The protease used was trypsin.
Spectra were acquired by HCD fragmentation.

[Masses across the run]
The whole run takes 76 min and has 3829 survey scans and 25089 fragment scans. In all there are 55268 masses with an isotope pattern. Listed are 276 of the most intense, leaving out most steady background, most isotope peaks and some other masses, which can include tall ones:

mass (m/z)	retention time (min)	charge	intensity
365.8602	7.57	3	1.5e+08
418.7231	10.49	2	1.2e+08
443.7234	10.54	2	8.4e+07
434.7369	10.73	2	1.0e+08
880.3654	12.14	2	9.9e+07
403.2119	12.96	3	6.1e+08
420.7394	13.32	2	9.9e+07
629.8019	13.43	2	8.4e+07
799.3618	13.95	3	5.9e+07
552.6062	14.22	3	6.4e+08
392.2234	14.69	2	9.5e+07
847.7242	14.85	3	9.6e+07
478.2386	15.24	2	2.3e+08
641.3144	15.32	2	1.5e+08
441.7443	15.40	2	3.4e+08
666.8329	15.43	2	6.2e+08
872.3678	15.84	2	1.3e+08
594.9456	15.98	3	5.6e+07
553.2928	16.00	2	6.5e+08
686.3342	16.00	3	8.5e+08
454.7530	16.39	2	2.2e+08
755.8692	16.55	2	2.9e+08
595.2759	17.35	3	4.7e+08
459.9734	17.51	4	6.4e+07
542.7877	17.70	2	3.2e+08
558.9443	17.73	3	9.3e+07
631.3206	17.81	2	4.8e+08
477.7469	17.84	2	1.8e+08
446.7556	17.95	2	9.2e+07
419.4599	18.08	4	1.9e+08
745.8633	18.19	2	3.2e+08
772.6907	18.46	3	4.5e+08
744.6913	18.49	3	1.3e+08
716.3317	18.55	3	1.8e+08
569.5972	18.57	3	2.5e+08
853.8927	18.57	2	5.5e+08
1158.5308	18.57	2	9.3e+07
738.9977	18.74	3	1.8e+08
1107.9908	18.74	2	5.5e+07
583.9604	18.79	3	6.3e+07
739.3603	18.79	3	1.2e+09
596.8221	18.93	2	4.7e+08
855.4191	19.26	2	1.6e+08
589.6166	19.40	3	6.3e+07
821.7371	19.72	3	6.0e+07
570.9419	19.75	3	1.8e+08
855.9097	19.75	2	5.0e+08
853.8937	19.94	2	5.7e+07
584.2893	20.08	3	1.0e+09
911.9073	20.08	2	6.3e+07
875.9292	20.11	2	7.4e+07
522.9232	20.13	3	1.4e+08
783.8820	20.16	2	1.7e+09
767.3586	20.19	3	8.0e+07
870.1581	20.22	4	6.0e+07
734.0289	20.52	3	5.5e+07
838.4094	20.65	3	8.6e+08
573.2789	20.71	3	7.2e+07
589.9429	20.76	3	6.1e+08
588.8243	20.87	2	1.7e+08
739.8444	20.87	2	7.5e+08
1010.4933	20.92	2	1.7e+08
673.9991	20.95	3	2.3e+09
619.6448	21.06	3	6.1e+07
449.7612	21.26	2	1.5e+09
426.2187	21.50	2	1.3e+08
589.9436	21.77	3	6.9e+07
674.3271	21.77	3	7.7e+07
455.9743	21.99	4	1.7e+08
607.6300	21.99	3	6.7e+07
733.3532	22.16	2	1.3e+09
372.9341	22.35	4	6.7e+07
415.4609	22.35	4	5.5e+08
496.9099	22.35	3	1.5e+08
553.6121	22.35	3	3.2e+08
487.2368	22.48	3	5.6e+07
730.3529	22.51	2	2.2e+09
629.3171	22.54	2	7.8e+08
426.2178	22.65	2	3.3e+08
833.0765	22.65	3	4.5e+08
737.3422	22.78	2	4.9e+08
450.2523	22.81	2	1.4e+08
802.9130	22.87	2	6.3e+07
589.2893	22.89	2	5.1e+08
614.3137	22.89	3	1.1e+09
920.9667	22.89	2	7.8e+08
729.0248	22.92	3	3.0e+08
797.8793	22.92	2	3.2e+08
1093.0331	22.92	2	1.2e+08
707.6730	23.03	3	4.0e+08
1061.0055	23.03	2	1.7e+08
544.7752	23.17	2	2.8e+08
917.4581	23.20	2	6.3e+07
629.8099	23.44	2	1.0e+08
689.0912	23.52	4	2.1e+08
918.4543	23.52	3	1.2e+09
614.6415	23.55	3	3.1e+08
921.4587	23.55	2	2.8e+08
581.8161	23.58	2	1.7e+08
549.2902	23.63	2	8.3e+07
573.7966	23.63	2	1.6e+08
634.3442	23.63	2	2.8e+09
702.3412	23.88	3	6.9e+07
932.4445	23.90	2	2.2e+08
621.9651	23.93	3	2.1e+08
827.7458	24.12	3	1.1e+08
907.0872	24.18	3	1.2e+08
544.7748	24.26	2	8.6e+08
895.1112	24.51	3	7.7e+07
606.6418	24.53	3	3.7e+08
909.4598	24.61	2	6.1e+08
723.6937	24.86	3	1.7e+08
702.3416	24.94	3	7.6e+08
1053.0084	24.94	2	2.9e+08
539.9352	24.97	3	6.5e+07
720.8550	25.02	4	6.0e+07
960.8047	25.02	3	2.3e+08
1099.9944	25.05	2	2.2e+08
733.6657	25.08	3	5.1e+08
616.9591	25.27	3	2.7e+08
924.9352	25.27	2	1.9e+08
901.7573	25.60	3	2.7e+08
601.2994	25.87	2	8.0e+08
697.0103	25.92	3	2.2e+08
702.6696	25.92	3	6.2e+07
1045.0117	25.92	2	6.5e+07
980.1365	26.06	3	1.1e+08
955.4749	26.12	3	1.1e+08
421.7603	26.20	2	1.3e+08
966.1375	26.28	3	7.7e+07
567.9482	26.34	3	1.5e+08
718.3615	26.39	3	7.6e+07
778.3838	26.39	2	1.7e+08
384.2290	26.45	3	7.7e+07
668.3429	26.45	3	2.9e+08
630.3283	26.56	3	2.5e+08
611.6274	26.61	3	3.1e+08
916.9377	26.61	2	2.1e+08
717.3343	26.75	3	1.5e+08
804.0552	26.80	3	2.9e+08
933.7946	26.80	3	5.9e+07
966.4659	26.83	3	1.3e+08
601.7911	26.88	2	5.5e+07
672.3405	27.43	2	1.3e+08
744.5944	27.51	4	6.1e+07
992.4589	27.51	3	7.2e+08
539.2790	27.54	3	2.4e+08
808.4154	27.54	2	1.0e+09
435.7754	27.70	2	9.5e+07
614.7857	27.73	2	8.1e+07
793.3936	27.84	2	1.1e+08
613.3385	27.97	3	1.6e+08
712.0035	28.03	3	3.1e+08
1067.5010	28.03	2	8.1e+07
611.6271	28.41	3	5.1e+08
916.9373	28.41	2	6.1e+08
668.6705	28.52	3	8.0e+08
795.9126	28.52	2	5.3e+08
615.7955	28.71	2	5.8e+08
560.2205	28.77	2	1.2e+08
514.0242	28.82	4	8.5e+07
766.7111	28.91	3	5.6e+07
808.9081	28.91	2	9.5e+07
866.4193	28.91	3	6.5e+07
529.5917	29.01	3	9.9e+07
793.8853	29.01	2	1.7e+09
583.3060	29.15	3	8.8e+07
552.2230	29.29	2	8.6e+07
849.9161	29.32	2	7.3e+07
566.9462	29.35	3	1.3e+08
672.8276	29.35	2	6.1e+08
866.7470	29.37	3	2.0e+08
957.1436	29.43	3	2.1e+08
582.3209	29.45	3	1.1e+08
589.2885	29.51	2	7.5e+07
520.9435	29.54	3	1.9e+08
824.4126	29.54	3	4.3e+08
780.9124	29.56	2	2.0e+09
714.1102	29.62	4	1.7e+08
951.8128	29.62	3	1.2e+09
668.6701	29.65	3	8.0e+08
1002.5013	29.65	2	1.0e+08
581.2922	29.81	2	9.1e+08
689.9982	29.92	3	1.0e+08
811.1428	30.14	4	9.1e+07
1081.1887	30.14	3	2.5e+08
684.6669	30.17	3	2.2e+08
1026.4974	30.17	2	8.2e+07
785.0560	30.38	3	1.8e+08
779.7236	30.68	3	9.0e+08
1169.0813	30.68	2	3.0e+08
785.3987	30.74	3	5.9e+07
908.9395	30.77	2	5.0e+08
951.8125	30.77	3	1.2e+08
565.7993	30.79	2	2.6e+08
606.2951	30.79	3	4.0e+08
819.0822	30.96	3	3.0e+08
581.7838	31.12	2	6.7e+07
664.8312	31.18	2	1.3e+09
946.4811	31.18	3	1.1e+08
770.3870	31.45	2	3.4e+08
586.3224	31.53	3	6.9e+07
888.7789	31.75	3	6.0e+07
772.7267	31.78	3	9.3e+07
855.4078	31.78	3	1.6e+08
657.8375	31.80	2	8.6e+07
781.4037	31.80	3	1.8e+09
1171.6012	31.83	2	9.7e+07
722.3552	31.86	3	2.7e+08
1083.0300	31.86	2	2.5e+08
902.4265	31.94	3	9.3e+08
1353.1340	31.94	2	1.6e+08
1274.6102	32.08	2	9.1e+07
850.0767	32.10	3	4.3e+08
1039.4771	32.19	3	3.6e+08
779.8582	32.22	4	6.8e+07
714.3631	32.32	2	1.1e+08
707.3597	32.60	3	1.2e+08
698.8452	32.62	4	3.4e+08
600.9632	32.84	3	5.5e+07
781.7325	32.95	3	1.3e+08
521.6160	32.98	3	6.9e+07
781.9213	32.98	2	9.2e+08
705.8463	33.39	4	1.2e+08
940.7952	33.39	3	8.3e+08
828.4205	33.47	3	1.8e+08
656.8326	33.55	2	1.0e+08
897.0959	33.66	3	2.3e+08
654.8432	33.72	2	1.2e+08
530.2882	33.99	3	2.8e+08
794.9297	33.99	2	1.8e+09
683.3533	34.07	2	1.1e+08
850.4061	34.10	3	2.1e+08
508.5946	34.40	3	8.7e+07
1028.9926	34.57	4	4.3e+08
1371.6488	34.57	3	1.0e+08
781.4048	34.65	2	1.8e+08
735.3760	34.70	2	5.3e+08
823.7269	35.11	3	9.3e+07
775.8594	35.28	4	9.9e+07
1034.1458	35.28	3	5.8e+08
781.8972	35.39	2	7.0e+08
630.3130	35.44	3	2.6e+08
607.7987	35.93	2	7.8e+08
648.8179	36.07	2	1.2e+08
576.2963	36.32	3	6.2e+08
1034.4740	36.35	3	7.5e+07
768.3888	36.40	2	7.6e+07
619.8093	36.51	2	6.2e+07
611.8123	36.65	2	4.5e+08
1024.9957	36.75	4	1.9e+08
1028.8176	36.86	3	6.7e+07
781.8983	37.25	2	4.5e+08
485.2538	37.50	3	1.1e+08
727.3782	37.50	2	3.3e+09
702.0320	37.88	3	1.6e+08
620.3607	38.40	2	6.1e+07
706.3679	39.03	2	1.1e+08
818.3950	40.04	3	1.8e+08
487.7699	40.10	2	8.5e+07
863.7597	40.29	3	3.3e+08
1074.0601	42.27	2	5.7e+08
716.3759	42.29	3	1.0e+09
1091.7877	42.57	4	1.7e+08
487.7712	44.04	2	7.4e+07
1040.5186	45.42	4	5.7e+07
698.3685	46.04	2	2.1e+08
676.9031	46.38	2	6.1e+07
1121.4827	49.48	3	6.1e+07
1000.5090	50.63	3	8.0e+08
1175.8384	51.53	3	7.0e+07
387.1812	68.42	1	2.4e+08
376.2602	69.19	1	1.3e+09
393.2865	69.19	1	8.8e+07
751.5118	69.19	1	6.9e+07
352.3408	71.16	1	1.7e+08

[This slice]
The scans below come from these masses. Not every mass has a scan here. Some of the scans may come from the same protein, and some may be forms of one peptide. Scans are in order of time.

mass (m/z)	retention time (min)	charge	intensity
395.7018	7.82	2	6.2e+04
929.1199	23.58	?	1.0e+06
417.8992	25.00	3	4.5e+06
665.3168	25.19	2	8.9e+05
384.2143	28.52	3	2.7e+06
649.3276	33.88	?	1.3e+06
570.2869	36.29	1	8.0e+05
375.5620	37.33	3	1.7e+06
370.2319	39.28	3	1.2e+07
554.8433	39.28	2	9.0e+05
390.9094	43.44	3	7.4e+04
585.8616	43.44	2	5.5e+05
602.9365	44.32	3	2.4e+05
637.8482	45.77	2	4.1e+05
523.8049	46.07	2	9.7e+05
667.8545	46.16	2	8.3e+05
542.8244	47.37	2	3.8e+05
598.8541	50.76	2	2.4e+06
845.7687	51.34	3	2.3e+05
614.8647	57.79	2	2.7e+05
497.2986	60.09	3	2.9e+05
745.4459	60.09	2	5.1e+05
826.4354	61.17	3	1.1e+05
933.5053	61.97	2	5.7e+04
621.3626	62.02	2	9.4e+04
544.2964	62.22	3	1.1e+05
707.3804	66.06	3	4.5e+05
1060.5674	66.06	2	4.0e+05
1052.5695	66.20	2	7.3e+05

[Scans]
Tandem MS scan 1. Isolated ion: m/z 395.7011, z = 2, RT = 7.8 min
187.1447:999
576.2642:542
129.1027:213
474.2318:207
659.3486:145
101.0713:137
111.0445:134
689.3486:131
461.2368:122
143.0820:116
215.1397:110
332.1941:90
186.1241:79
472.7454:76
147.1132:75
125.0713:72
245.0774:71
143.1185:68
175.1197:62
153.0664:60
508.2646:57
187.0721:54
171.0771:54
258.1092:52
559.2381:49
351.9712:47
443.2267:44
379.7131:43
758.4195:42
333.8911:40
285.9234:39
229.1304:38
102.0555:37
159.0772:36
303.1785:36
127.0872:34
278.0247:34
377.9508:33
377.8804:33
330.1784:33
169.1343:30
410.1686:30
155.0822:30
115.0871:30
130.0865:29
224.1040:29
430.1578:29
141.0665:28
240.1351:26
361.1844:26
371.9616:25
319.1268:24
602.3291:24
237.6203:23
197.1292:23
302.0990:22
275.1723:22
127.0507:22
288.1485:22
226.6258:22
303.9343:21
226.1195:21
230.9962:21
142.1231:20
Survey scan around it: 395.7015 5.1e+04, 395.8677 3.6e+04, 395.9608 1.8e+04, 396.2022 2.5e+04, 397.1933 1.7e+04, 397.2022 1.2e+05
Annotation:
  147.1132 y1
  275.1723 y2
  332.1941 y3
  461.2368 y4
  576.2642 y5
  689.3486 y6
  215.1397 b2
  129.1027 y1-H2O
  130.0865 y1-NH3
  443.2267 y4-H2O
  559.2381 y5-NH3
  197.1292 b2-H2O
  187.1447 a2
  159.0772 internal EG-CO
  187.0721 internal EG
  245.0774 internal DE
  302.0990 internal DEG
  430.1578 internal DEGQ
  101.0713 imm Q
  102.0555 imm E
Possible identities:
1. TLDEGQK - near certain, 99%

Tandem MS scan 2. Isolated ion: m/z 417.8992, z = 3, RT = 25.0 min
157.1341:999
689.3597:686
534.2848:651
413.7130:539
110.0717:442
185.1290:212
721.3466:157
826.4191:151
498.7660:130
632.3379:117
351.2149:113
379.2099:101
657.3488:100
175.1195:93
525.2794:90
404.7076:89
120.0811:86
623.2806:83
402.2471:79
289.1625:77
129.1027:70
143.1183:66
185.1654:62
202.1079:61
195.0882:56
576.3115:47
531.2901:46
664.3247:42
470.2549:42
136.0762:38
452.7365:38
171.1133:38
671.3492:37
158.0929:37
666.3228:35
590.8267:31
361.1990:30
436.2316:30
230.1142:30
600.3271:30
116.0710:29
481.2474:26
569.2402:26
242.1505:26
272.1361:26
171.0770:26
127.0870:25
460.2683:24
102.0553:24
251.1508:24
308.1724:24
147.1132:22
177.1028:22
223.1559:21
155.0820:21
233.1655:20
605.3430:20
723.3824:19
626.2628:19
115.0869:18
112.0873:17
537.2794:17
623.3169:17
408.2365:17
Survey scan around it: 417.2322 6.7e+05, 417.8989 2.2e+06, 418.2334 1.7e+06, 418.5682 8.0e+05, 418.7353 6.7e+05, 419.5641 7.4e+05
Annotation:
  175.1195 y1
  289.1625 y3
  402.2471 y4
  531.2901 y5
  632.3379 y6
  689.3597 y7
  826.4191 y8
  413.7130 y8^2+
  470.2549 y9^2+
  498.7660 y10^2+
  534.2848 y11^2+
  590.8267 y12^2+
  185.1290 b2
  158.0929 y1-NH3
  272.1361 y3-NH3
  671.3492 y7-H2O
  404.7076 y8-H2O^2+
  525.2794 y11-H2O^2+
  157.1341 a2
  143.1183 internal GL-CO
  171.1133 internal GL
  195.0882 internal HG
  223.1559 internal LH-CO
  242.1505 internal IAG
  251.1508 internal LH
  308.1724 internal GLH
  379.2099 internal AGLH
  102.0553 imm E
  110.0717 imm H
  112.0873 imm R-NH3
Possible identities:
1. AIAGLHGTEIGGR - near certain, 99%

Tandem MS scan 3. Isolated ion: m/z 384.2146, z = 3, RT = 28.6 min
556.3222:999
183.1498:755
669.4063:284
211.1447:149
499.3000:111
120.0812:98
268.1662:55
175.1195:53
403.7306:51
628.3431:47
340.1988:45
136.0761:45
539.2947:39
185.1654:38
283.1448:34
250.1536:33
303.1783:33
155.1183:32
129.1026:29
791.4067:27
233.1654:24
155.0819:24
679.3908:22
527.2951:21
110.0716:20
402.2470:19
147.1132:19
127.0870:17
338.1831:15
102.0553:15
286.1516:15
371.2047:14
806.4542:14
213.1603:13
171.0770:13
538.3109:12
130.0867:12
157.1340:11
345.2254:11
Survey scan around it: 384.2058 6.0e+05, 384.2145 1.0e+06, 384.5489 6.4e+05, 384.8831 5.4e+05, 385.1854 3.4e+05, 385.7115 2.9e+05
Annotation:
  147.1132 y1
  371.2047 y3
  527.2951 y5
  628.3431 y6
  791.4067 y7
  213.1603 b2
  129.1026 y1-H2O
  130.0867 y1-NH3
  185.1654 a2
  110.0716 imm H
  120.0812 imm F
  136.0761 imm Y
Possible identities:
1. VLFYTGVSHK - very likely, 90%

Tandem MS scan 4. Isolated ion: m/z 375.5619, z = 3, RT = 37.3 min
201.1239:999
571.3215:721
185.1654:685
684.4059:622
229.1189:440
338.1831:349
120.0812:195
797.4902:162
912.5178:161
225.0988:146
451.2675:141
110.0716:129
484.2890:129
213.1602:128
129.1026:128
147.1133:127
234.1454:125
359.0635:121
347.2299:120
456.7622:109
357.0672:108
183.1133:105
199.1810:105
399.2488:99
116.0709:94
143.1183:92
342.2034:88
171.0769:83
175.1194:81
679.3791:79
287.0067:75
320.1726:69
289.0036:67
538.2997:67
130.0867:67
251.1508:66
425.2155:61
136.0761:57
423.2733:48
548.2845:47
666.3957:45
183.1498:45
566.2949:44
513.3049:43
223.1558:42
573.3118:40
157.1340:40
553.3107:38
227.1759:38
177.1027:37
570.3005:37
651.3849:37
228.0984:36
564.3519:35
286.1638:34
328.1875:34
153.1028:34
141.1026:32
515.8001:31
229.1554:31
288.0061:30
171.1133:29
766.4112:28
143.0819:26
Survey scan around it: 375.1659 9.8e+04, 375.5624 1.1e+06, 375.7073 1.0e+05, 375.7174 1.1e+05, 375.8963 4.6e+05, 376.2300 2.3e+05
Annotation:
  147.1133 y1
  234.1454 y2
  347.2299 y3
  571.3215 y5
  286.1638 y5^2+
  684.4059 y6
  797.4902 y7
  399.2488 y7^2+
  912.5178 y8
  456.7622 y8^2+
  513.3049 y9^2+
  213.1602 b2
  328.1875 b3
  129.1026 y1-H2O
  130.0867 y1-NH3
  553.3107 y5-H2O
  666.3957 y6-H2O
  185.1654 a2
  183.1133 internal IS-H2O
  199.1810 internal LI-CO
  201.1239 internal IS
  225.0988 internal AH[Oxidation]
  227.1759 internal LI
  229.1189 internal LD
  338.1831 internal IAH[Oxidation]
  342.2034 internal LDL
  425.2155 internal AH[Oxidation]IS
  451.2675 internal LIAH[Oxidation]
  110.0716 imm H
Possible identities:
1. VLDLIAH[Oxidation]ISK - long shot, 25%
2. anything else - likely, 75%

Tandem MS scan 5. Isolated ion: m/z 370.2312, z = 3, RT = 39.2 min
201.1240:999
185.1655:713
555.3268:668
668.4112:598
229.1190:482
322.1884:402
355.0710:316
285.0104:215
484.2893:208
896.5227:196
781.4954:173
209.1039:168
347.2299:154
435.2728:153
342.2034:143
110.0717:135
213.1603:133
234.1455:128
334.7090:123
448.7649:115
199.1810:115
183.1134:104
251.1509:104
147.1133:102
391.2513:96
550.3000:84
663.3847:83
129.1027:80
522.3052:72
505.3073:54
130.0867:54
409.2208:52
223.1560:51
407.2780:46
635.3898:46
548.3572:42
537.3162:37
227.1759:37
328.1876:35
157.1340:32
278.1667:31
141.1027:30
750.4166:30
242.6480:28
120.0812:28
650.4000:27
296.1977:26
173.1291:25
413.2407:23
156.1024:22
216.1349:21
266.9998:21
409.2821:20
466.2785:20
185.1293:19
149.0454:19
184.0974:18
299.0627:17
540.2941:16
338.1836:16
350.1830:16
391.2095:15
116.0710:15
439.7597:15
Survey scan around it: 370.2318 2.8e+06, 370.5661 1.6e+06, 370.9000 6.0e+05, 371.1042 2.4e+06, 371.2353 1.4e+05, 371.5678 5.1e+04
Annotation:
  147.1133 y1
  234.1455 y2
  347.2299 y3
  484.2893 y4
  242.6480 y4^2+
  555.3268 y5
  278.1667 y5^2+
  668.4112 y6
  334.7090 y6^2+
  781.4954 y7
  391.2513 y7^2+
  896.5227 y8
  448.7649 y8^2+
  505.3073 y9^2+
  213.1603 b2
  328.1876 b3
  129.1027 y1-H2O
  130.0867 y1-NH3
  216.1349 y2-H2O
  466.2785 y4-H2O
  537.3162 y5-H2O
  650.4000 y6-H2O
  439.7597 y8-H2O^2+
  185.1655 a2
  157.1340 internal IA-CO
  173.1291 internal IS-CO
  183.1134 internal IS-H2O
  185.1293 internal IA
  199.1810 internal LI-CO
  201.1240 internal IS
  209.1039 internal AH
  223.1560 internal HI-CO
  227.1759 internal LI
  229.1190 internal LD
  251.1509 internal HI
  322.1884 internal IAH
  338.1836 internal HIS
  342.2034 internal LDL
  409.2208 internal AHIS
  413.2407 internal DLIA
  435.2728 internal LIAH
  110.0717 imm H
Possible identities:
1. VLDLIAHISK - near certain, 99%

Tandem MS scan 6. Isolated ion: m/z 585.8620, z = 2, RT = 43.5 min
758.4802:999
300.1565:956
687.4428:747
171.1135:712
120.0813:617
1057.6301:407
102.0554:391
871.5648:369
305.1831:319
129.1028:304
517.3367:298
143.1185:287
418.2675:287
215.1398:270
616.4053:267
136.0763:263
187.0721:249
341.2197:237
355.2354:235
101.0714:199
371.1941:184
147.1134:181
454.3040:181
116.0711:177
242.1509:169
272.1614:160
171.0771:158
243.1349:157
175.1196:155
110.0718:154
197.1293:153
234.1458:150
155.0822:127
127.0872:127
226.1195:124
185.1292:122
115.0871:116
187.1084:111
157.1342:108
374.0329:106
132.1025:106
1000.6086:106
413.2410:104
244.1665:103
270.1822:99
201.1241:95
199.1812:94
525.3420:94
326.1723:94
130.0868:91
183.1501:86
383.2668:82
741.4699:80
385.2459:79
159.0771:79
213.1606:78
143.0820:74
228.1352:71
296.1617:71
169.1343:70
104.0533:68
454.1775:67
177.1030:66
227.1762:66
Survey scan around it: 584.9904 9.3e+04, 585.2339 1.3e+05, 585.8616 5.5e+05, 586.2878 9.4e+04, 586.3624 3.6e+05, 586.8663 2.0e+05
Annotation:
  147.1134 y1
  234.1458 y2
  305.1831 y3
  418.2675 y4
  517.3367 y5
  616.4053 y6
  687.4428 y7
  758.4802 y8
  871.5648 y9
  1000.6086 y10
  1057.6301 y11
  171.1135 b2
  300.1565 b3
  413.2410 b4
  129.1028 y1-H2O
  130.0868 y1-NH3
  143.1185 a2
  272.1614 a3
  385.2459 a4
  115.0871 internal AA-CO
  143.0820 internal AA
  157.1342 internal LA-CO
  159.0771 internal AS
  185.1292 internal LA
  187.0721 internal GE
  213.1606 internal VI
  215.1398 internal EL-CO
  242.1509 internal AAV
  243.1349 internal EL
  270.1822 internal AVV
  341.2197 internal AAVV
  355.2354 internal LAAV
  371.1941 internal GELA
  383.2668 internal AVVI
  102.0554 imm E
Possible identities:
1. LGELAAVVIASK - near certain, 99%

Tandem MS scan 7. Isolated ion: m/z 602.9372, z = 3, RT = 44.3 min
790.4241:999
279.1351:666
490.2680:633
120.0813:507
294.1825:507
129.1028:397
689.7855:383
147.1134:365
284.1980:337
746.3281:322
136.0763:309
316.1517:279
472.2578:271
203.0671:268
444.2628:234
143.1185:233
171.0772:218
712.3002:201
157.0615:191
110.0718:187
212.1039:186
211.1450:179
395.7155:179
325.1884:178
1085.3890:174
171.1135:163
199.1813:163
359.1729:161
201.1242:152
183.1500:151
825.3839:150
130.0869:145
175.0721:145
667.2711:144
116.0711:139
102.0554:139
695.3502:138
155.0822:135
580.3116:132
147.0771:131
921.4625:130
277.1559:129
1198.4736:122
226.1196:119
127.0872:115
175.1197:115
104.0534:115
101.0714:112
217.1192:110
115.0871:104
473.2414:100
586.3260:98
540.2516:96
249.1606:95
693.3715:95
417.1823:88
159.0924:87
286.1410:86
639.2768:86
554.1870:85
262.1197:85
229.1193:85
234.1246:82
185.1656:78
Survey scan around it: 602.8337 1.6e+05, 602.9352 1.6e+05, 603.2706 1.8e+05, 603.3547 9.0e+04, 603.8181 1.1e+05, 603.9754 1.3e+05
Annotation:
  147.1134 y1
  294.1825 y2
  540.2516 y4
  712.3002 y6
  825.3839 y7
  689.7855 y12^2+
  746.3281 y13^2+
  203.0671 b2
  316.1517 b3
  129.1028 y1-H2O
  130.0869 y1-NH3
  277.1559 y2-NH3
  175.0721 a2
  284.1980 internal ILG
  286.1410 internal LGD
  417.1823 internal LGDM
  102.0554 imm E
  104.0534 imm M
  110.0718 imm H
  120.0813 imm F
Possible identities:
1. SDILGDEDHLGDMDFK - near certain, 99%

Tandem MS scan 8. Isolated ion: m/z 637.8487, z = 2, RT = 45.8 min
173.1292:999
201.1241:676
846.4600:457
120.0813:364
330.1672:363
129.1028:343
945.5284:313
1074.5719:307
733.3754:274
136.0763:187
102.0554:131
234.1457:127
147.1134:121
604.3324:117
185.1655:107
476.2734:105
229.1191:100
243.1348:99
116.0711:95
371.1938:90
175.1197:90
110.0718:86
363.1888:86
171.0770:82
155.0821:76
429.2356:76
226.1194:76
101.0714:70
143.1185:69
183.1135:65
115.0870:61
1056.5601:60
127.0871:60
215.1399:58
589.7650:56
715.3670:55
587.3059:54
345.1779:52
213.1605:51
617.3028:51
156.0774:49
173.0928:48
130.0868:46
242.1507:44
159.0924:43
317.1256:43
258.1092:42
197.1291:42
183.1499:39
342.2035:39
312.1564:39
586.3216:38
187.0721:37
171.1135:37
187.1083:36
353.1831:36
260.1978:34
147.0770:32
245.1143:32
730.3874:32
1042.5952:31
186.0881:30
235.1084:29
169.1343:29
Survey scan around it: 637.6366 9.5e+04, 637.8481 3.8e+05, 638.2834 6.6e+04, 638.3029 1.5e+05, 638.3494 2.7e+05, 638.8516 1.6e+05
Annotation:
  147.1134 y1
  234.1457 y2
  363.1888 y3
  476.2734 y4
  604.3324 y5
  733.3754 y6
  846.4600 y7
  945.5284 y8
  1074.5719 y9
  201.1241 b2
  330.1672 b3
  429.2356 b4
  129.1028 y1-H2O
  130.0868 y1-NH3
  345.1779 y3-H2O
  586.3216 y5-H2O
  587.3059 y5-NH3
  715.3670 y6-H2O
  1056.5601 y9-H2O
  183.1135 b2-H2O
  312.1564 b3-H2O
  173.1292 a2
  185.1655 internal VL-CO
  213.1605 internal VL
  215.1399 internal LE-CO
  229.1191 internal EV
  242.1507 internal QL
  243.1348 internal LE
  258.1092 internal EQ
  342.2035 internal LEV
  353.1831 internal LEQ-H2O
  371.1938 internal LEQ
  101.0714 imm Q
  102.0554 imm E
Possible identities:
1. SLEVLEQLESK - near certain, 99%

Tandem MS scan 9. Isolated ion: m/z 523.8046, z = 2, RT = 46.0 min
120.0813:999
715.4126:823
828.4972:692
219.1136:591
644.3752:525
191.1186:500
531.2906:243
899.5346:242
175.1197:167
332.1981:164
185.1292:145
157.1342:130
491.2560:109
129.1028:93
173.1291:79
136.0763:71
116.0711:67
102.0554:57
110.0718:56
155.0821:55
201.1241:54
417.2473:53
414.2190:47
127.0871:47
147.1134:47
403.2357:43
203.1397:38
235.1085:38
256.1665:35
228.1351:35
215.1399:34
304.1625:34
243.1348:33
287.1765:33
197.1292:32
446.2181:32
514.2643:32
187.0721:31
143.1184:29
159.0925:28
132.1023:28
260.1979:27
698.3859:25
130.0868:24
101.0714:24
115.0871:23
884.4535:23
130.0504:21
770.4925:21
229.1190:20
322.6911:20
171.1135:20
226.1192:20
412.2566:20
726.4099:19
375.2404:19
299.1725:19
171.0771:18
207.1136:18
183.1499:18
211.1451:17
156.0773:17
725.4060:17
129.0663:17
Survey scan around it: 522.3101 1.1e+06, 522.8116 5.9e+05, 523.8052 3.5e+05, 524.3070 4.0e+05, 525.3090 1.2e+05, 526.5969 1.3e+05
Annotation:
  175.1197 y1
  304.1625 y2
  417.2473 y3
  531.2906 y4
  644.3752 y5
  322.6911 y5^2+
  715.4126 y6
  828.4972 y7
  899.5346 y8
  219.1136 b2
  332.1981 b3
  403.2357 b4
  514.2643 y4-NH3
  698.3859 y6-NH3
  191.1186 a2
  375.2404 a4
  157.1342 internal AL-CO
  185.1292 internal AL
  215.1399 internal LE-CO
  228.1351 internal LN
  243.1348 internal LE
  256.1665 internal ALA
  299.1725 internal ALN
  412.2566 internal LALN
  102.0554 imm E
  120.0813 imm F
Possible identities:
1. FALALNLER - near certain, 99%

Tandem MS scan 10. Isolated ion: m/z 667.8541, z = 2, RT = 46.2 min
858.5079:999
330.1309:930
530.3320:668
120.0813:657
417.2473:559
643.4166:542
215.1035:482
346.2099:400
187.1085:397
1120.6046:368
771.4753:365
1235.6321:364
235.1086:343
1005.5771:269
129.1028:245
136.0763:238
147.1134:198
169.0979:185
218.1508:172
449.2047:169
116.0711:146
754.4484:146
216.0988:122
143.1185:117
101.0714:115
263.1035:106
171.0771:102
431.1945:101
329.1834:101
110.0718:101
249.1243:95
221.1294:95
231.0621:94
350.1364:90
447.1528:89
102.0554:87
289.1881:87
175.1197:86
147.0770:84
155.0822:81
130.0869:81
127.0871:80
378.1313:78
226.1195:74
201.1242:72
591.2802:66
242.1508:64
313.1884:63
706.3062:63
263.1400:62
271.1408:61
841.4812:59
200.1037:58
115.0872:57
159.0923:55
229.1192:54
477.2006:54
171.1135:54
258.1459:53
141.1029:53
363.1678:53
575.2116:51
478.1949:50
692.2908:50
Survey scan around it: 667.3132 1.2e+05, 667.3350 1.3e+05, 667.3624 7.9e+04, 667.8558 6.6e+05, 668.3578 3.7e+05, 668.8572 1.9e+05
Annotation:
  147.1134 y1
  218.1508 y2
  289.1881 y3
  346.2099 y4
  417.2473 y5
  530.3320 y6
  643.4166 y7
  771.4753 y8
  858.5079 y9
  1005.5771 y10
  1120.6046 y11
  1235.6321 y12
  215.1035 b2
  330.1309 b3
  477.2006 b4
  692.2908 b6
  129.1028 y1-H2O
  130.0869 y1-NH3
  201.1242 y2-NH3
  329.1834 y4-NH3
  754.4484 y8-NH3
  841.4812 y9-NH3
  187.1085 a2
  449.2047 a4
  200.1037 internal AGA
  216.0988 internal SQ
  231.0621 internal DD
  235.1086 internal FS
  242.1508 internal QI
  263.1035 internal DF
  271.1408 internal AGAA
  313.1884 internal IAGA
  350.1364 internal DFS
  363.1678 internal FSQ
  378.1313 internal DDF
  478.1949 internal DFSQ
  101.0714 imm Q
  120.0813 imm F
Possible identities:
1. VDDFSQIIAGAAK - near certain, 99%

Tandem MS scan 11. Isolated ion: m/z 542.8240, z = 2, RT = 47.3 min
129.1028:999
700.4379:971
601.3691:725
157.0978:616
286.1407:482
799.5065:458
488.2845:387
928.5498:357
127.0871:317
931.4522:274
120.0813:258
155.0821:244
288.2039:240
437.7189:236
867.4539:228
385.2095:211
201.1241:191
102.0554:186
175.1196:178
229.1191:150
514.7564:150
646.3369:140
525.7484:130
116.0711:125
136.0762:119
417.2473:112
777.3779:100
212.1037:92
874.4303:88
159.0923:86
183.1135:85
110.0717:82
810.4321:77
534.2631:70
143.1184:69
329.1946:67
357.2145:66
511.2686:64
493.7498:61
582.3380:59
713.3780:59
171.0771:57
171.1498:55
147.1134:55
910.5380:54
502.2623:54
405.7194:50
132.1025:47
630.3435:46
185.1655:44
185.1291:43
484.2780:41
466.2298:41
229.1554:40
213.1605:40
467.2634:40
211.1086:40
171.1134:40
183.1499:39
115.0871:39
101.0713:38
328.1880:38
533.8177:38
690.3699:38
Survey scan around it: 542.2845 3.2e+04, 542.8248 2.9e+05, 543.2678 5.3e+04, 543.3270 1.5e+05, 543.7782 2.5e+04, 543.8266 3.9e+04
Annotation:
  175.1196 y1
  288.2039 y2
  417.2473 y3
  488.2845 y4
  601.3691 y5
  700.4379 y6
  799.5065 y7
  928.5498 y8
  157.0978 b2
  286.1407 b3
  385.2095 b4
  484.2780 b5
  129.1028 a2
  357.2145 a4
  533.8177 precursor-H2O^2+
  185.1291 internal LA
  185.1655 internal VL-CO
  201.1241 internal VE-CO
  211.1086 internal VE-H2O
  213.1605 internal VL
  229.1191 internal VE
  328.1880 internal VEV
  102.0554 imm E
Possible identities:
1. GVEVVLAELR - near certain, 99%

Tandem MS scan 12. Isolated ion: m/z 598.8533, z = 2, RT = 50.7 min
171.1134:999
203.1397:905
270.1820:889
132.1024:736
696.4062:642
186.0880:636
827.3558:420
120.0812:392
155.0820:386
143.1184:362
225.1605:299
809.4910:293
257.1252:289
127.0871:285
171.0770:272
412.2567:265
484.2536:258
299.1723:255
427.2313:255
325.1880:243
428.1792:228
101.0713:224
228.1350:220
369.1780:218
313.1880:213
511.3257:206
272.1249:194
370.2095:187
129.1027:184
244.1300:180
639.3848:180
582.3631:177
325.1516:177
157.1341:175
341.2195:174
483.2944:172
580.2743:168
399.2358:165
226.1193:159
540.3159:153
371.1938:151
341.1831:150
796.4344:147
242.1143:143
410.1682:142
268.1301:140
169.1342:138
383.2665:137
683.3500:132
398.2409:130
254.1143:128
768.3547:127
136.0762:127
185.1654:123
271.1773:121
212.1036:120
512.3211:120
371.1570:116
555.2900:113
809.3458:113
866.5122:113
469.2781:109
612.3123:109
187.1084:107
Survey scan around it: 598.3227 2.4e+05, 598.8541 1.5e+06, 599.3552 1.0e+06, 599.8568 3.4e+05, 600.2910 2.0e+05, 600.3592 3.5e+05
Annotation:
  132.1024 y1
  203.1397 y2
  171.1134 b2
  270.1820 b3
  383.2665 b4
  511.3257 b6
  582.3631 b7
  639.3848 b8
  696.4062 b9
  809.4910 b10
  866.5122 b11
  313.1880 y3-H2O
  370.2095 y4-H2O
  371.1938 y4-NH3
  143.1184 a2
  186.0880 internal AGG
  228.1350 internal GGI
  257.1252 internal GQA
  299.1723 internal IGQ
  341.2195 internal AVLG
  101.0713 imm Q
Possible identities:
1. VAVLGAAGGIGQAL - near certain, 99%

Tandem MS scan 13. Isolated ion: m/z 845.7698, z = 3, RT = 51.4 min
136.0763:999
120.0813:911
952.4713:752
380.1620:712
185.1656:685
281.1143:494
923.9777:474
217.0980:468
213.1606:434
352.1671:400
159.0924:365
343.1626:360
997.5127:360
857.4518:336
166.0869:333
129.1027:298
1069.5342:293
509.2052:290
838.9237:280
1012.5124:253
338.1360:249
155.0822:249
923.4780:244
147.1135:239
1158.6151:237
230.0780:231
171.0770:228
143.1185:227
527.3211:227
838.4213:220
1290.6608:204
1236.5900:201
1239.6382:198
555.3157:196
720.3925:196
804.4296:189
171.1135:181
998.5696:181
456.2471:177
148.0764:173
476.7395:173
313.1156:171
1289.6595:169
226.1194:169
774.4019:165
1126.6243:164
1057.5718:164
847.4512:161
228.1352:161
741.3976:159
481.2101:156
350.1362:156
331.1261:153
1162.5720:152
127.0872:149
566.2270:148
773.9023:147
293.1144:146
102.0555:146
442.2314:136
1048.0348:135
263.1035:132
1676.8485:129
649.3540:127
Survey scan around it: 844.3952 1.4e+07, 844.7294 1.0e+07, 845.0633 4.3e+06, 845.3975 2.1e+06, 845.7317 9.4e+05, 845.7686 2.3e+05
Annotation:
  147.1135 y1
  649.3540 y6
  720.3925 y7
  857.4518 y8
  1057.5718 y10
  1158.6151 y11
  1289.6595 y12
  773.9023 y15^2+
  838.4213 y16^2+
  923.4780 y18^2+
  213.1606 b2
  442.2314 b4
  129.1027 y1-H2O
  185.1656 a2
  313.1156 internal NDT-H2O
  331.1261 internal NDT
  343.1626 internal LND
  102.0555 imm E
  120.0813 imm F
  774.4019 y15^2+ M+1
  838.9237 y16^2+ M+1
  923.9777 y18^2+ M+1
  1290.6608 y12 M+1
Possible identities:
1. VLNDTFGIESGLMTTVHATTATQK - near certain, 99%

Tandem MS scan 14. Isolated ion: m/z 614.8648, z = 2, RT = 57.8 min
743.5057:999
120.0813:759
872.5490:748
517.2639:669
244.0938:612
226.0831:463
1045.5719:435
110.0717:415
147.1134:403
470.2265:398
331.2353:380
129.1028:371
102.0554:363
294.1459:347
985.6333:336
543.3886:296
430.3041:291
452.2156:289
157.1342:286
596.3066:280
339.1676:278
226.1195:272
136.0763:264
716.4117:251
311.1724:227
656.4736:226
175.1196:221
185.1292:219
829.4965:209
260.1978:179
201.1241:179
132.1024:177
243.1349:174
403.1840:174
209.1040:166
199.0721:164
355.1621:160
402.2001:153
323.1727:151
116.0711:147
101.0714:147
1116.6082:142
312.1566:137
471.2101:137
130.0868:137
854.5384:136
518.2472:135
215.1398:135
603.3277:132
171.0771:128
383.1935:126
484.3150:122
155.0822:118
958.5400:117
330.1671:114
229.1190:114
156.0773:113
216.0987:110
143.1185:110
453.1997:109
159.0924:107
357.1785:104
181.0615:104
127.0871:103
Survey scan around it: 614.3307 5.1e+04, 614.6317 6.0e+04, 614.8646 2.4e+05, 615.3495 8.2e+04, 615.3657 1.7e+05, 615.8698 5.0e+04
Annotation:
  147.1134 y1
  260.1978 y2
  331.2353 y3
  430.3041 y4
  543.3886 y5
  656.4736 y6
  743.5057 y7
  872.5490 y8
  985.6333 y9
  244.0938 b2
  357.1785 b3
  129.1028 y1-H2O
  130.0868 y1-NH3
  854.5384 y8-H2O
  484.3150 y9-H2O^2+
  226.0831 b2-H2O
  339.1676 b3-H2O
  102.0554 a1
  216.0987 a2
  312.1566 internal LES-H2O
  330.1671 internal LES
Possible identities:
1. ENLESLLVALK - near certain, 99%

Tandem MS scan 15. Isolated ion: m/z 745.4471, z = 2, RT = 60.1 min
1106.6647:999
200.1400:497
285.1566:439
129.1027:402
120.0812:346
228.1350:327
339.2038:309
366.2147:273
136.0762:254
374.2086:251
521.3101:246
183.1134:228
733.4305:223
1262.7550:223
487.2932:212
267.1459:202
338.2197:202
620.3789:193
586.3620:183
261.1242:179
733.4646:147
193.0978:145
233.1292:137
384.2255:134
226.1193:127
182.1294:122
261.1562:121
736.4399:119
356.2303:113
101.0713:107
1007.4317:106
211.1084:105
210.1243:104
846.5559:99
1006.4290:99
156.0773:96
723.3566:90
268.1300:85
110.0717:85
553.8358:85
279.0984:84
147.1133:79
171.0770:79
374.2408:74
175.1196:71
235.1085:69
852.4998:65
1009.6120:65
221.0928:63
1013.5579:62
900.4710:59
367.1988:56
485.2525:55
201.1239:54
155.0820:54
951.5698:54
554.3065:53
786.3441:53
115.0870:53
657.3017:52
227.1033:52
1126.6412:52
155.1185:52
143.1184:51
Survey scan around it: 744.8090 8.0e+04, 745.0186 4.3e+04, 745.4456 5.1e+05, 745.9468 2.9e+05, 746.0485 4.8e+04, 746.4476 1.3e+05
Annotation:
  147.1133 y1
  261.1562 y2
  374.2408 y3
  521.3101 y4
  620.3789 y5
  733.4646 y6
  846.5559 y7
  1106.6647 y9
  553.8358 y9^2+
  1262.7550 y11
  228.1350 b2
  285.1566 b3
  384.2255 b4
  129.1027 y1-H2O
  356.2303 y3-H2O
  210.1243 b2-H2O
  211.1084 b2-NH3
  267.1459 b3-H2O
  268.1300 b3-NH3
  366.2147 b4-H2O
  367.1988 b4-NH3
  852.4998 b8-H2O
  951.5698 b9-H2O
  101.0713 a1
  200.1400 a2
  736.4399 precursor-H2O^2+
  233.1292 internal P[Oxidation]F-CO
  261.1242 internal P[Oxidation]F
  374.2086 internal P[Oxidation]FI
  487.2932 internal P[Oxidation]FII
  586.3620 internal P[Oxidation]FIIV
  733.4305 internal P[Oxidation]FIIVF
  120.0812 imm F
Possible identities:
1. QVGVP[Oxidation]FIIVFLNK - toss-up, 50%
2. anything else - toss-up, 50%

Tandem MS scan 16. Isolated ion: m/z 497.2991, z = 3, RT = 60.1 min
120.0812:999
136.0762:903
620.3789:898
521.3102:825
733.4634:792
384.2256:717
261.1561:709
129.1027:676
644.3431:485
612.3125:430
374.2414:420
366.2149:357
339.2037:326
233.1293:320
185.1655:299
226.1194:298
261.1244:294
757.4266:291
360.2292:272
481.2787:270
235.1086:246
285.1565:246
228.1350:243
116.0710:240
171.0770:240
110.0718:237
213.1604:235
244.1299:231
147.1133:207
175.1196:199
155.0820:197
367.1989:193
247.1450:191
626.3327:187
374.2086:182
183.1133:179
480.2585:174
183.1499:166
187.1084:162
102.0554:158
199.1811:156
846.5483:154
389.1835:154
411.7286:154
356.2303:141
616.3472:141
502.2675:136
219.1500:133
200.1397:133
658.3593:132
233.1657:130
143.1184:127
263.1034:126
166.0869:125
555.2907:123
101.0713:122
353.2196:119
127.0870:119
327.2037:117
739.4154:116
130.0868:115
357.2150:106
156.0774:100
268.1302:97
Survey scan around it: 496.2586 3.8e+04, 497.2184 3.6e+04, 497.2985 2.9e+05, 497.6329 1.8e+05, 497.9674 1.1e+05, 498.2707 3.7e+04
Annotation:
  147.1133 y1
  261.1561 y2
  374.2414 y3
  521.3102 y4
  620.3789 y5
  733.4634 y6
  846.5483 y7
  228.1350 b2
  285.1565 b3
  384.2256 b4
  644.3431 b6
  757.4266 b7
  129.1027 y1-H2O
  130.0868 y1-NH3
  244.1299 y2-NH3
  356.2303 y3-H2O
  357.2150 y3-NH3
  268.1302 b3-NH3
  366.2149 b4-H2O
  367.1989 b4-NH3
  626.3327 b6-H2O
  739.4154 b7-H2O
  101.0713 a1
  200.1397 a2
  616.3472 a6
  185.1655 internal IV-CO
  213.1604 internal IV
  219.1500 internal VF-CO
  233.1293 internal P[Oxidation]F-CO
  247.1450 internal VF
  261.1244 internal P[Oxidation]F
  360.2292 internal IVF
  374.2086 internal P[Oxidation]FI
  120.0812 imm F
Possible identities:
1. QVGVP[Oxidation]FIIVFLNK - likely, 70%
2. anything else - long shot, 30%

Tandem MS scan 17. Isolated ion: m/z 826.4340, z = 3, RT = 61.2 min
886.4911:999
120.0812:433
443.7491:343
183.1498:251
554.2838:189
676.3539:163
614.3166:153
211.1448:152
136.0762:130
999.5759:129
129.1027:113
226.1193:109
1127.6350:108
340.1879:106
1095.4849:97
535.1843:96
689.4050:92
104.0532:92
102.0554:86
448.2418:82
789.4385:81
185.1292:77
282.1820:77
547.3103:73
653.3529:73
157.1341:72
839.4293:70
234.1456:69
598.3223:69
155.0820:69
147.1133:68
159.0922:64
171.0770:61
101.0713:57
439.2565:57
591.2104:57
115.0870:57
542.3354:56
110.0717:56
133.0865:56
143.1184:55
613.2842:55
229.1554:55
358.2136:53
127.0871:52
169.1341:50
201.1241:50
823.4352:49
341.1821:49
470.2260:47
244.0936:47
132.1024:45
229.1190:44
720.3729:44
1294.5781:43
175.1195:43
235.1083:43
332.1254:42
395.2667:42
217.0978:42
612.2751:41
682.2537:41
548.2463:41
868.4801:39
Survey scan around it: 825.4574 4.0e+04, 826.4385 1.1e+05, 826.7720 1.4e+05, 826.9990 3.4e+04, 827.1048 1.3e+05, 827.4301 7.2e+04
Annotation:
  147.1133 y1
  234.1456 y2
  448.2418 y4
  547.3103 y5
  676.3539 y6
  789.4385 y7
  886.4911 y8
  443.7491 y8^2+
  999.5759 y9
  1127.6350 y11
  185.1292 b2
  282.1820 b3
  395.2667 b4
  542.3354 b5
  689.4050 b6
  129.1027 y1-H2O
  868.4801 y8-H2O
  157.1341 a2
  183.1498 internal PI-CO
  201.1241 internal EV-CO
  211.1448 internal PI
  229.1190 internal EV
  244.0936 internal DAG
  340.1879 internal PIE
  358.2136 internal PIF
  439.2565 internal PIEV
  554.2838 internal PIEVD
  653.3529 internal PIEVDV
  720.3729 internal PIFFNT
  102.0554 imm E
  104.0532 imm M
  120.0812 imm F
Possible identities:
1. IAPIFFNTMEDAGALPIEVDVSK - near certain, 99%

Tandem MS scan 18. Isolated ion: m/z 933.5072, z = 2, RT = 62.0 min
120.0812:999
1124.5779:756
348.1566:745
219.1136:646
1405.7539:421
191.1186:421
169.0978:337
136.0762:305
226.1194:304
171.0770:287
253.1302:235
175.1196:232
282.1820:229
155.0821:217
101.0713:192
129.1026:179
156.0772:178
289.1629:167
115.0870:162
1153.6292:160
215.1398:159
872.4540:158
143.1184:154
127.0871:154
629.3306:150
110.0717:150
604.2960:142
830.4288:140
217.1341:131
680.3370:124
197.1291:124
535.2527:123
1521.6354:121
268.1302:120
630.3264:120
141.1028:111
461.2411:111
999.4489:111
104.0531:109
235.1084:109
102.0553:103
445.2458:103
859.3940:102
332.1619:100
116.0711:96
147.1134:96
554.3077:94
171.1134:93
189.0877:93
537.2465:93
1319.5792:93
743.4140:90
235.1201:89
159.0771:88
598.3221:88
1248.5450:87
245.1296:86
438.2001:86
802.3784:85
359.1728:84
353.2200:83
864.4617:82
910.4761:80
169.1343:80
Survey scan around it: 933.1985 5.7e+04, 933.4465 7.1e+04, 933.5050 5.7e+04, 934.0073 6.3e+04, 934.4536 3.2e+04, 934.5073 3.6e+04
Annotation:
  156.0772 y1
  253.1302 y2
  680.3370 y6
  864.4617 y8
  1124.5779 y10
  1405.7539 y13
  219.1136 b2
  348.1566 b3
  461.2411 b4
  629.3306 b6
  235.1201 y2-H2O
  191.1186 a2
  141.1028 internal PA-CO
  169.0978 internal PA
  235.1084 internal YA
  282.1820 internal LPA
  332.1619 internal PYA
  445.2458 internal ALPY
  630.3264 internal PYAINA
  102.0553 imm E
  110.0717 imm H
  120.0812 imm F
  136.0762 imm Y
Possible identities:
1. AFELPALPYAINALEPH - very likely, 90%

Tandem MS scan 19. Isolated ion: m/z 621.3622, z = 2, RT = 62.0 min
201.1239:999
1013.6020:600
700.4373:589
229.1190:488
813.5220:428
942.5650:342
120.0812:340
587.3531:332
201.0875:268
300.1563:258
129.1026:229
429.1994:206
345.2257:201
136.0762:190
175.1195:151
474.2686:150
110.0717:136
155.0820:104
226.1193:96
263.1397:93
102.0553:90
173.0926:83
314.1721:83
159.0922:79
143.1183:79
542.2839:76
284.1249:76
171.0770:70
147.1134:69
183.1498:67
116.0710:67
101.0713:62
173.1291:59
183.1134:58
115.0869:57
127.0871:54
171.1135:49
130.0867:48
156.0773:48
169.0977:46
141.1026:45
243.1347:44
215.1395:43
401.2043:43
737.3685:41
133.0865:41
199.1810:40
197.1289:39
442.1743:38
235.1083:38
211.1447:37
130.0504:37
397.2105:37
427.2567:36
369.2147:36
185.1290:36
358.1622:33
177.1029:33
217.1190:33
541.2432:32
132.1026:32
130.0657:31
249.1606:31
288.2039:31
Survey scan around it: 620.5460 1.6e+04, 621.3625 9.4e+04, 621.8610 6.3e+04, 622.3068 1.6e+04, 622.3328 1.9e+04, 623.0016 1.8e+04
Annotation:
  175.1195 y1
  288.2039 y2
  345.2257 y3
  474.2686 y4
  587.3531 y5
  700.4373 y6
  813.5220 y7
  942.5650 y8
  1013.6020 y9
  229.1190 b2
  300.1563 b3
  429.1994 b4
  542.2839 b5
  201.1239 a2
  401.2043 a4
  143.1183 internal GL-CO
  171.1135 internal GL
  173.0926 internal AE-CO
  185.1290 internal IA
  201.0875 internal AE
  215.1395 internal EI-CO
  243.1347 internal EI
  314.1721 internal IAE
  427.2567 internal IAEI
  102.0553 imm E
Possible identities:
1. DIAEILIEGLR - near certain, 99%

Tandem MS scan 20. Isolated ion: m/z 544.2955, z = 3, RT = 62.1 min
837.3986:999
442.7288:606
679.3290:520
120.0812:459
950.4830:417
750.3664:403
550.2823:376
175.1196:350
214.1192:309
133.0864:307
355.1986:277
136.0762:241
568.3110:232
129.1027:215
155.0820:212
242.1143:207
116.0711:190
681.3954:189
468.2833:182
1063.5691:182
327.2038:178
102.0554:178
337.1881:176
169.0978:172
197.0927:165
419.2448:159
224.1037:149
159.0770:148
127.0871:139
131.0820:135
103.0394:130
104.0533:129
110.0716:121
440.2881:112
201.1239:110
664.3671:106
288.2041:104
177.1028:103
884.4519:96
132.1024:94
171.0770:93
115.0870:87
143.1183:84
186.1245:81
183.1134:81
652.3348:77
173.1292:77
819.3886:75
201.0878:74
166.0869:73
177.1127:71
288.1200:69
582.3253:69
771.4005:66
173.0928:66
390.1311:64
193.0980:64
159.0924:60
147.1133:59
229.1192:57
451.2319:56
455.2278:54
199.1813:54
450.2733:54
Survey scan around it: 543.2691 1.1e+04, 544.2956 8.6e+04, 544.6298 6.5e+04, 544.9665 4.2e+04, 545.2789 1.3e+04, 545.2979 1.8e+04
Annotation:
  175.1196 y1
  288.2041 y2
  419.2448 y3
  550.2823 y4
  679.3290 y5
  750.3664 y6
  837.3986 y7
  950.4830 y8
  1063.5691 y9
  214.1192 b2
  455.2278 b5
  568.3110 b6
  681.3954 b7
  819.3886 y7-H2O
  197.0927 b2-NH3
  664.3671 b7-NH3
  186.1245 a2
  127.0871 internal PG-CO
  131.0820 internal SA-CO
  155.0820 internal PG
  159.0770 internal SA
  173.0928 internal AE-CO
  173.1292 internal SL-CO
  183.1134 internal SL-H2O
  201.0878 internal AE
  201.1239 internal SL
  224.1037 internal PGS-H2O
  242.1143 internal PGS
  288.1200 internal SAE
  355.1986 internal PGSL
  468.2833 internal PGSLI
  102.0554 imm E
  104.0533 imm M
Possible identities:
1. VNPGSLILSAEMMLR - toss-up, 50%
2. VNPGSIILSAEMMLR - toss-up, 50%
I/L variants: identical fragment masses.

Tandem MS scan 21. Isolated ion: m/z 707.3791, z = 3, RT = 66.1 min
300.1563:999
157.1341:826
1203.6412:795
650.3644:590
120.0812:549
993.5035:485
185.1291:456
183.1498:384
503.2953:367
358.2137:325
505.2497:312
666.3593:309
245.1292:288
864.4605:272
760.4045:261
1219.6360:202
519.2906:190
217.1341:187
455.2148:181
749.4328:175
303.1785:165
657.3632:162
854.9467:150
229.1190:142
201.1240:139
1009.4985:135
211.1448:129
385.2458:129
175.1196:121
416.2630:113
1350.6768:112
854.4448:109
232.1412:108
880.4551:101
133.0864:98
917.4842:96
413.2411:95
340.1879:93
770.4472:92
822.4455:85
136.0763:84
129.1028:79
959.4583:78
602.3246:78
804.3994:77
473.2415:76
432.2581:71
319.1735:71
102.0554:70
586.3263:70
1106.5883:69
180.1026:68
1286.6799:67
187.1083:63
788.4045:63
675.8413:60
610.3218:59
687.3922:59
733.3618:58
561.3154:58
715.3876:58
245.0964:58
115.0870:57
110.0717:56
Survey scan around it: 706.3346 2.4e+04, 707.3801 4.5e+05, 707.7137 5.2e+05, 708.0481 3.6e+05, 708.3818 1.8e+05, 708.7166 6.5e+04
Annotation:
  175.1196 y1
  232.1412 y2
  303.1785 y3
  416.2630 y4
  503.2953 y5
  650.3644 y6
  749.4328 y7
  864.4605 y8
  993.5035 y9
  1106.5883 y10
  1203.6412 y11
  602.3246 y11^2+
  1350.6768 y12
  675.8413 y12^2+
  854.4448 y15^2+
  185.1291 b2
  300.1563 b3
  413.2411 b4
  657.3632 b6
  770.4472 b7
  917.4842 b8
  1286.6799 y12-CH4SO
  822.4455 y15-CH4SO^2+
  157.1341 a2
  385.2458 a4
  183.1498 internal LP-CO
  201.1240 internal SI
  211.1448 internal LP
  217.1341 internal PF-CO
  229.1190 internal ID
  245.0964 internal M[Oxidation]P
  245.1292 internal PF
  340.1879 internal PIE
  358.2137 internal LPF
  455.2148 internal PIED
  473.2415 internal DLPF
  505.2497 internal PFLM[Oxidation]
  715.3876 internal PFLM[Oxidation]PI
  102.0554 imm E
  120.0812 imm F
  854.9467 y15^2+ M+1
Possible identities:
1. AIDLPFLM[Oxidation]PIEDVFSIAGR - near certain, 99%

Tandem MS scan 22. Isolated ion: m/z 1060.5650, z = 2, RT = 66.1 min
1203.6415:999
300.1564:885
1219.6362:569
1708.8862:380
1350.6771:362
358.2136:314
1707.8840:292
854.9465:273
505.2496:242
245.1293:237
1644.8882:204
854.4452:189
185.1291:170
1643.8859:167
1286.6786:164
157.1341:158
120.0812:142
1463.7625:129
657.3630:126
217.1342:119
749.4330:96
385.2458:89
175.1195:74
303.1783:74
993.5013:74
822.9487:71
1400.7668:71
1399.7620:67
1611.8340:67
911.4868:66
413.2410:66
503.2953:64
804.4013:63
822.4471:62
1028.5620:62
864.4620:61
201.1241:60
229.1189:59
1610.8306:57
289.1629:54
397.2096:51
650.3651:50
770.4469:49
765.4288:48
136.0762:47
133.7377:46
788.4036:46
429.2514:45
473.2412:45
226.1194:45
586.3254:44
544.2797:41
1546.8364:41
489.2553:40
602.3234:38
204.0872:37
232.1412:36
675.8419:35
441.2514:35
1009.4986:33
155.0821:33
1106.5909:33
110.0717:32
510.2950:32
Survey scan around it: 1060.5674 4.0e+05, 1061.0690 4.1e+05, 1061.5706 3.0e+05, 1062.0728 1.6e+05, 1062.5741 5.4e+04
The same neutral mass as scan 21, in a different charge state and at about the same time. Recurring here: that scan's y8, y9, y10, y11, y11^2+, y12, y12^2+ and y15^2+.
Annotation:
  175.1195 y1
  232.1412 y2
  303.1783 y3
  503.2953 y5
  650.3651 y6
  749.4330 y7
  864.4620 y8
  993.5013 y9
  1106.5909 y10
  1203.6415 y11
  602.3234 y11^2+
  1350.6771 y12
  675.8419 y12^2+
  1463.7625 y13
  1610.8306 y14
  1707.8840 y15
  854.4452 y15^2+
  185.1291 b2
  300.1564 b3
  413.2410 b4
  510.2950 b5
  657.3630 b6
  770.4469 b7
  1286.6786 y12-CH4SO
  1399.7620 y13-CH4SO
  1546.8364 y14-CH4SO
  1643.8859 y15-CH4SO
  822.4471 y15-CH4SO^2+
  157.1341 a2
  385.2458 a4
  1028.5620 precursor-CH4SO^2+
  201.1241 internal SI
  217.1342 internal PF-CO
  229.1189 internal ID
  245.1293 internal PF
  358.2136 internal LPF
  473.2412 internal DLPF
  505.2496 internal PFLM[Oxidation]
  120.0812 imm F
  822.9487 y15-CH4SO^2+ M+1
  854.9465 y15^2+ M+1
  1400.7668 y13-CH4SO M+1
  1611.8340 y14 M+1
  1644.8882 y15-CH4SO M+1
  1708.8862 y15 M+1
Possible identities:
1. AIDLPFLM[Oxidation]PIEDVFSIAGR - near certain, 99%

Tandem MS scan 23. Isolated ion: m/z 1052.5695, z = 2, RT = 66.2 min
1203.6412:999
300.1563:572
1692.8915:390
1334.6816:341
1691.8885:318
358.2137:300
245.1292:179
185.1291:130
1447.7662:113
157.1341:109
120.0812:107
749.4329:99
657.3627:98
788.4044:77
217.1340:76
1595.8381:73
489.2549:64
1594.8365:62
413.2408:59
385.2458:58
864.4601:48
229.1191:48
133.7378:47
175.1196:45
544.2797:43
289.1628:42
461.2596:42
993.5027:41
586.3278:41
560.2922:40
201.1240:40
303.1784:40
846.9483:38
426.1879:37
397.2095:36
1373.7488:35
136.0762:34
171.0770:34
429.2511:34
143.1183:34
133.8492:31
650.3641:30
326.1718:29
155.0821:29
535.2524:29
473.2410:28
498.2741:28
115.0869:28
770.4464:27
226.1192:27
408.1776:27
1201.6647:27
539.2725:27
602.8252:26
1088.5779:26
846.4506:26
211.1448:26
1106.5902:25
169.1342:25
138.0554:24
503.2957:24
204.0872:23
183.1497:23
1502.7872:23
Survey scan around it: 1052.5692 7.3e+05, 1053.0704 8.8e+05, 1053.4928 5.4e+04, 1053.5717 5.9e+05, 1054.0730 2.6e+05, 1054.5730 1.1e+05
Against scan 22, the neutral mass is about 15.99 Da lighter. Shared peaks include scan 22's y3, y5, y6, y7, y8, y9, y10 and y11. Moved by the same mass, divided by the ion's charge: that scan's y12 to 1334.6816, y13 to 1447.7662, y14 to 1594.8365, y15 to 1691.8885, y15^2+ to 846.4506.
Annotation:
  175.1196 y1
  303.1784 y3
  503.2957 y5
  650.3641 y6
  749.4329 y7
  864.4601 y8
  993.5027 y9
  1106.5902 y10
  1203.6412 y11
  1334.6816 y12
  1447.7662 y13
  1594.8365 y14
  1691.8885 y15
  846.4506 y15^2+
  185.1291 b2
  300.1563 b3
  413.2408 b4
  657.3627 b6
  770.4464 b7
  1088.5779 y10-H2O
  157.1341 a2
  385.2458 a4
  183.1497 internal LP-CO
  201.1240 internal SI
  211.1448 internal LP
  217.1340 internal PF-CO
  229.1191 internal ID
  245.1292 internal PF
  326.1718 internal DLP
  358.2137 internal LPF
  473.2410 internal DLPF
  489.2549 internal PFLM
  120.0812 imm F
  846.9483 y15^2+ M+1
  1595.8381 y14 M+1
  1692.8915 y15 M+1
Possible identities:
1. AIDLPFLMPIEDVFSIAGR - near certain, 99%

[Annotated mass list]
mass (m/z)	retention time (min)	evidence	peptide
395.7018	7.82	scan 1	TLDEGQK
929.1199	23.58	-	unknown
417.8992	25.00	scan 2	AIAGLHGTEIGGR
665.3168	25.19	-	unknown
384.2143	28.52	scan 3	VLFYTGVSHK
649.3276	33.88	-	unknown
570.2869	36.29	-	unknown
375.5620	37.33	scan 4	VLDLIAH[Oxidation]ISK (only a guess)
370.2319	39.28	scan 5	VLDLIAHISK
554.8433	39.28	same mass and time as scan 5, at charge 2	VLDLIAHISK
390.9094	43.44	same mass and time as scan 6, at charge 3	LGELAAVVIASK
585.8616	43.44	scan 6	LGELAAVVIASK
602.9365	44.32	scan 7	SDILGDEDHLGDMDFK
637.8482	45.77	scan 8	SLEVLEQLESK
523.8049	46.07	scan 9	FALALNLER
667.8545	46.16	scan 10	VDDFSQIIAGAAK
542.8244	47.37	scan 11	GVEVVLAELR
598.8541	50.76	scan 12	VAVLGAAGGIGQAL
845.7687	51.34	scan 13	VLNDTFGIESGLMTTVHATTATQK
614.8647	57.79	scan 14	ENLESLLVALK
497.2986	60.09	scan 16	QVGVP[Oxidation]FIIVFLNK (uncertain)
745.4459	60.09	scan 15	QVGVP[Oxidation]FIIVFLNK (only a guess)
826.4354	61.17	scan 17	IAPIFFNTMEDAGALPIEVDVSK
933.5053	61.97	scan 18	AFELPALPYAINALEPH
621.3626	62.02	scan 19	DIAEILIEGLR
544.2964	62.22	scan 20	VNPGSLILSAEMMLR (I or L uncertain)
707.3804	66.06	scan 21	AIDLPFLM[Oxidation]PIEDVFSIAGR
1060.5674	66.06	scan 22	AIDLPFLM[Oxidation]PIEDVFSIAGR
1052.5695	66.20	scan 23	AIDLPFLMPIEDVFSIAGR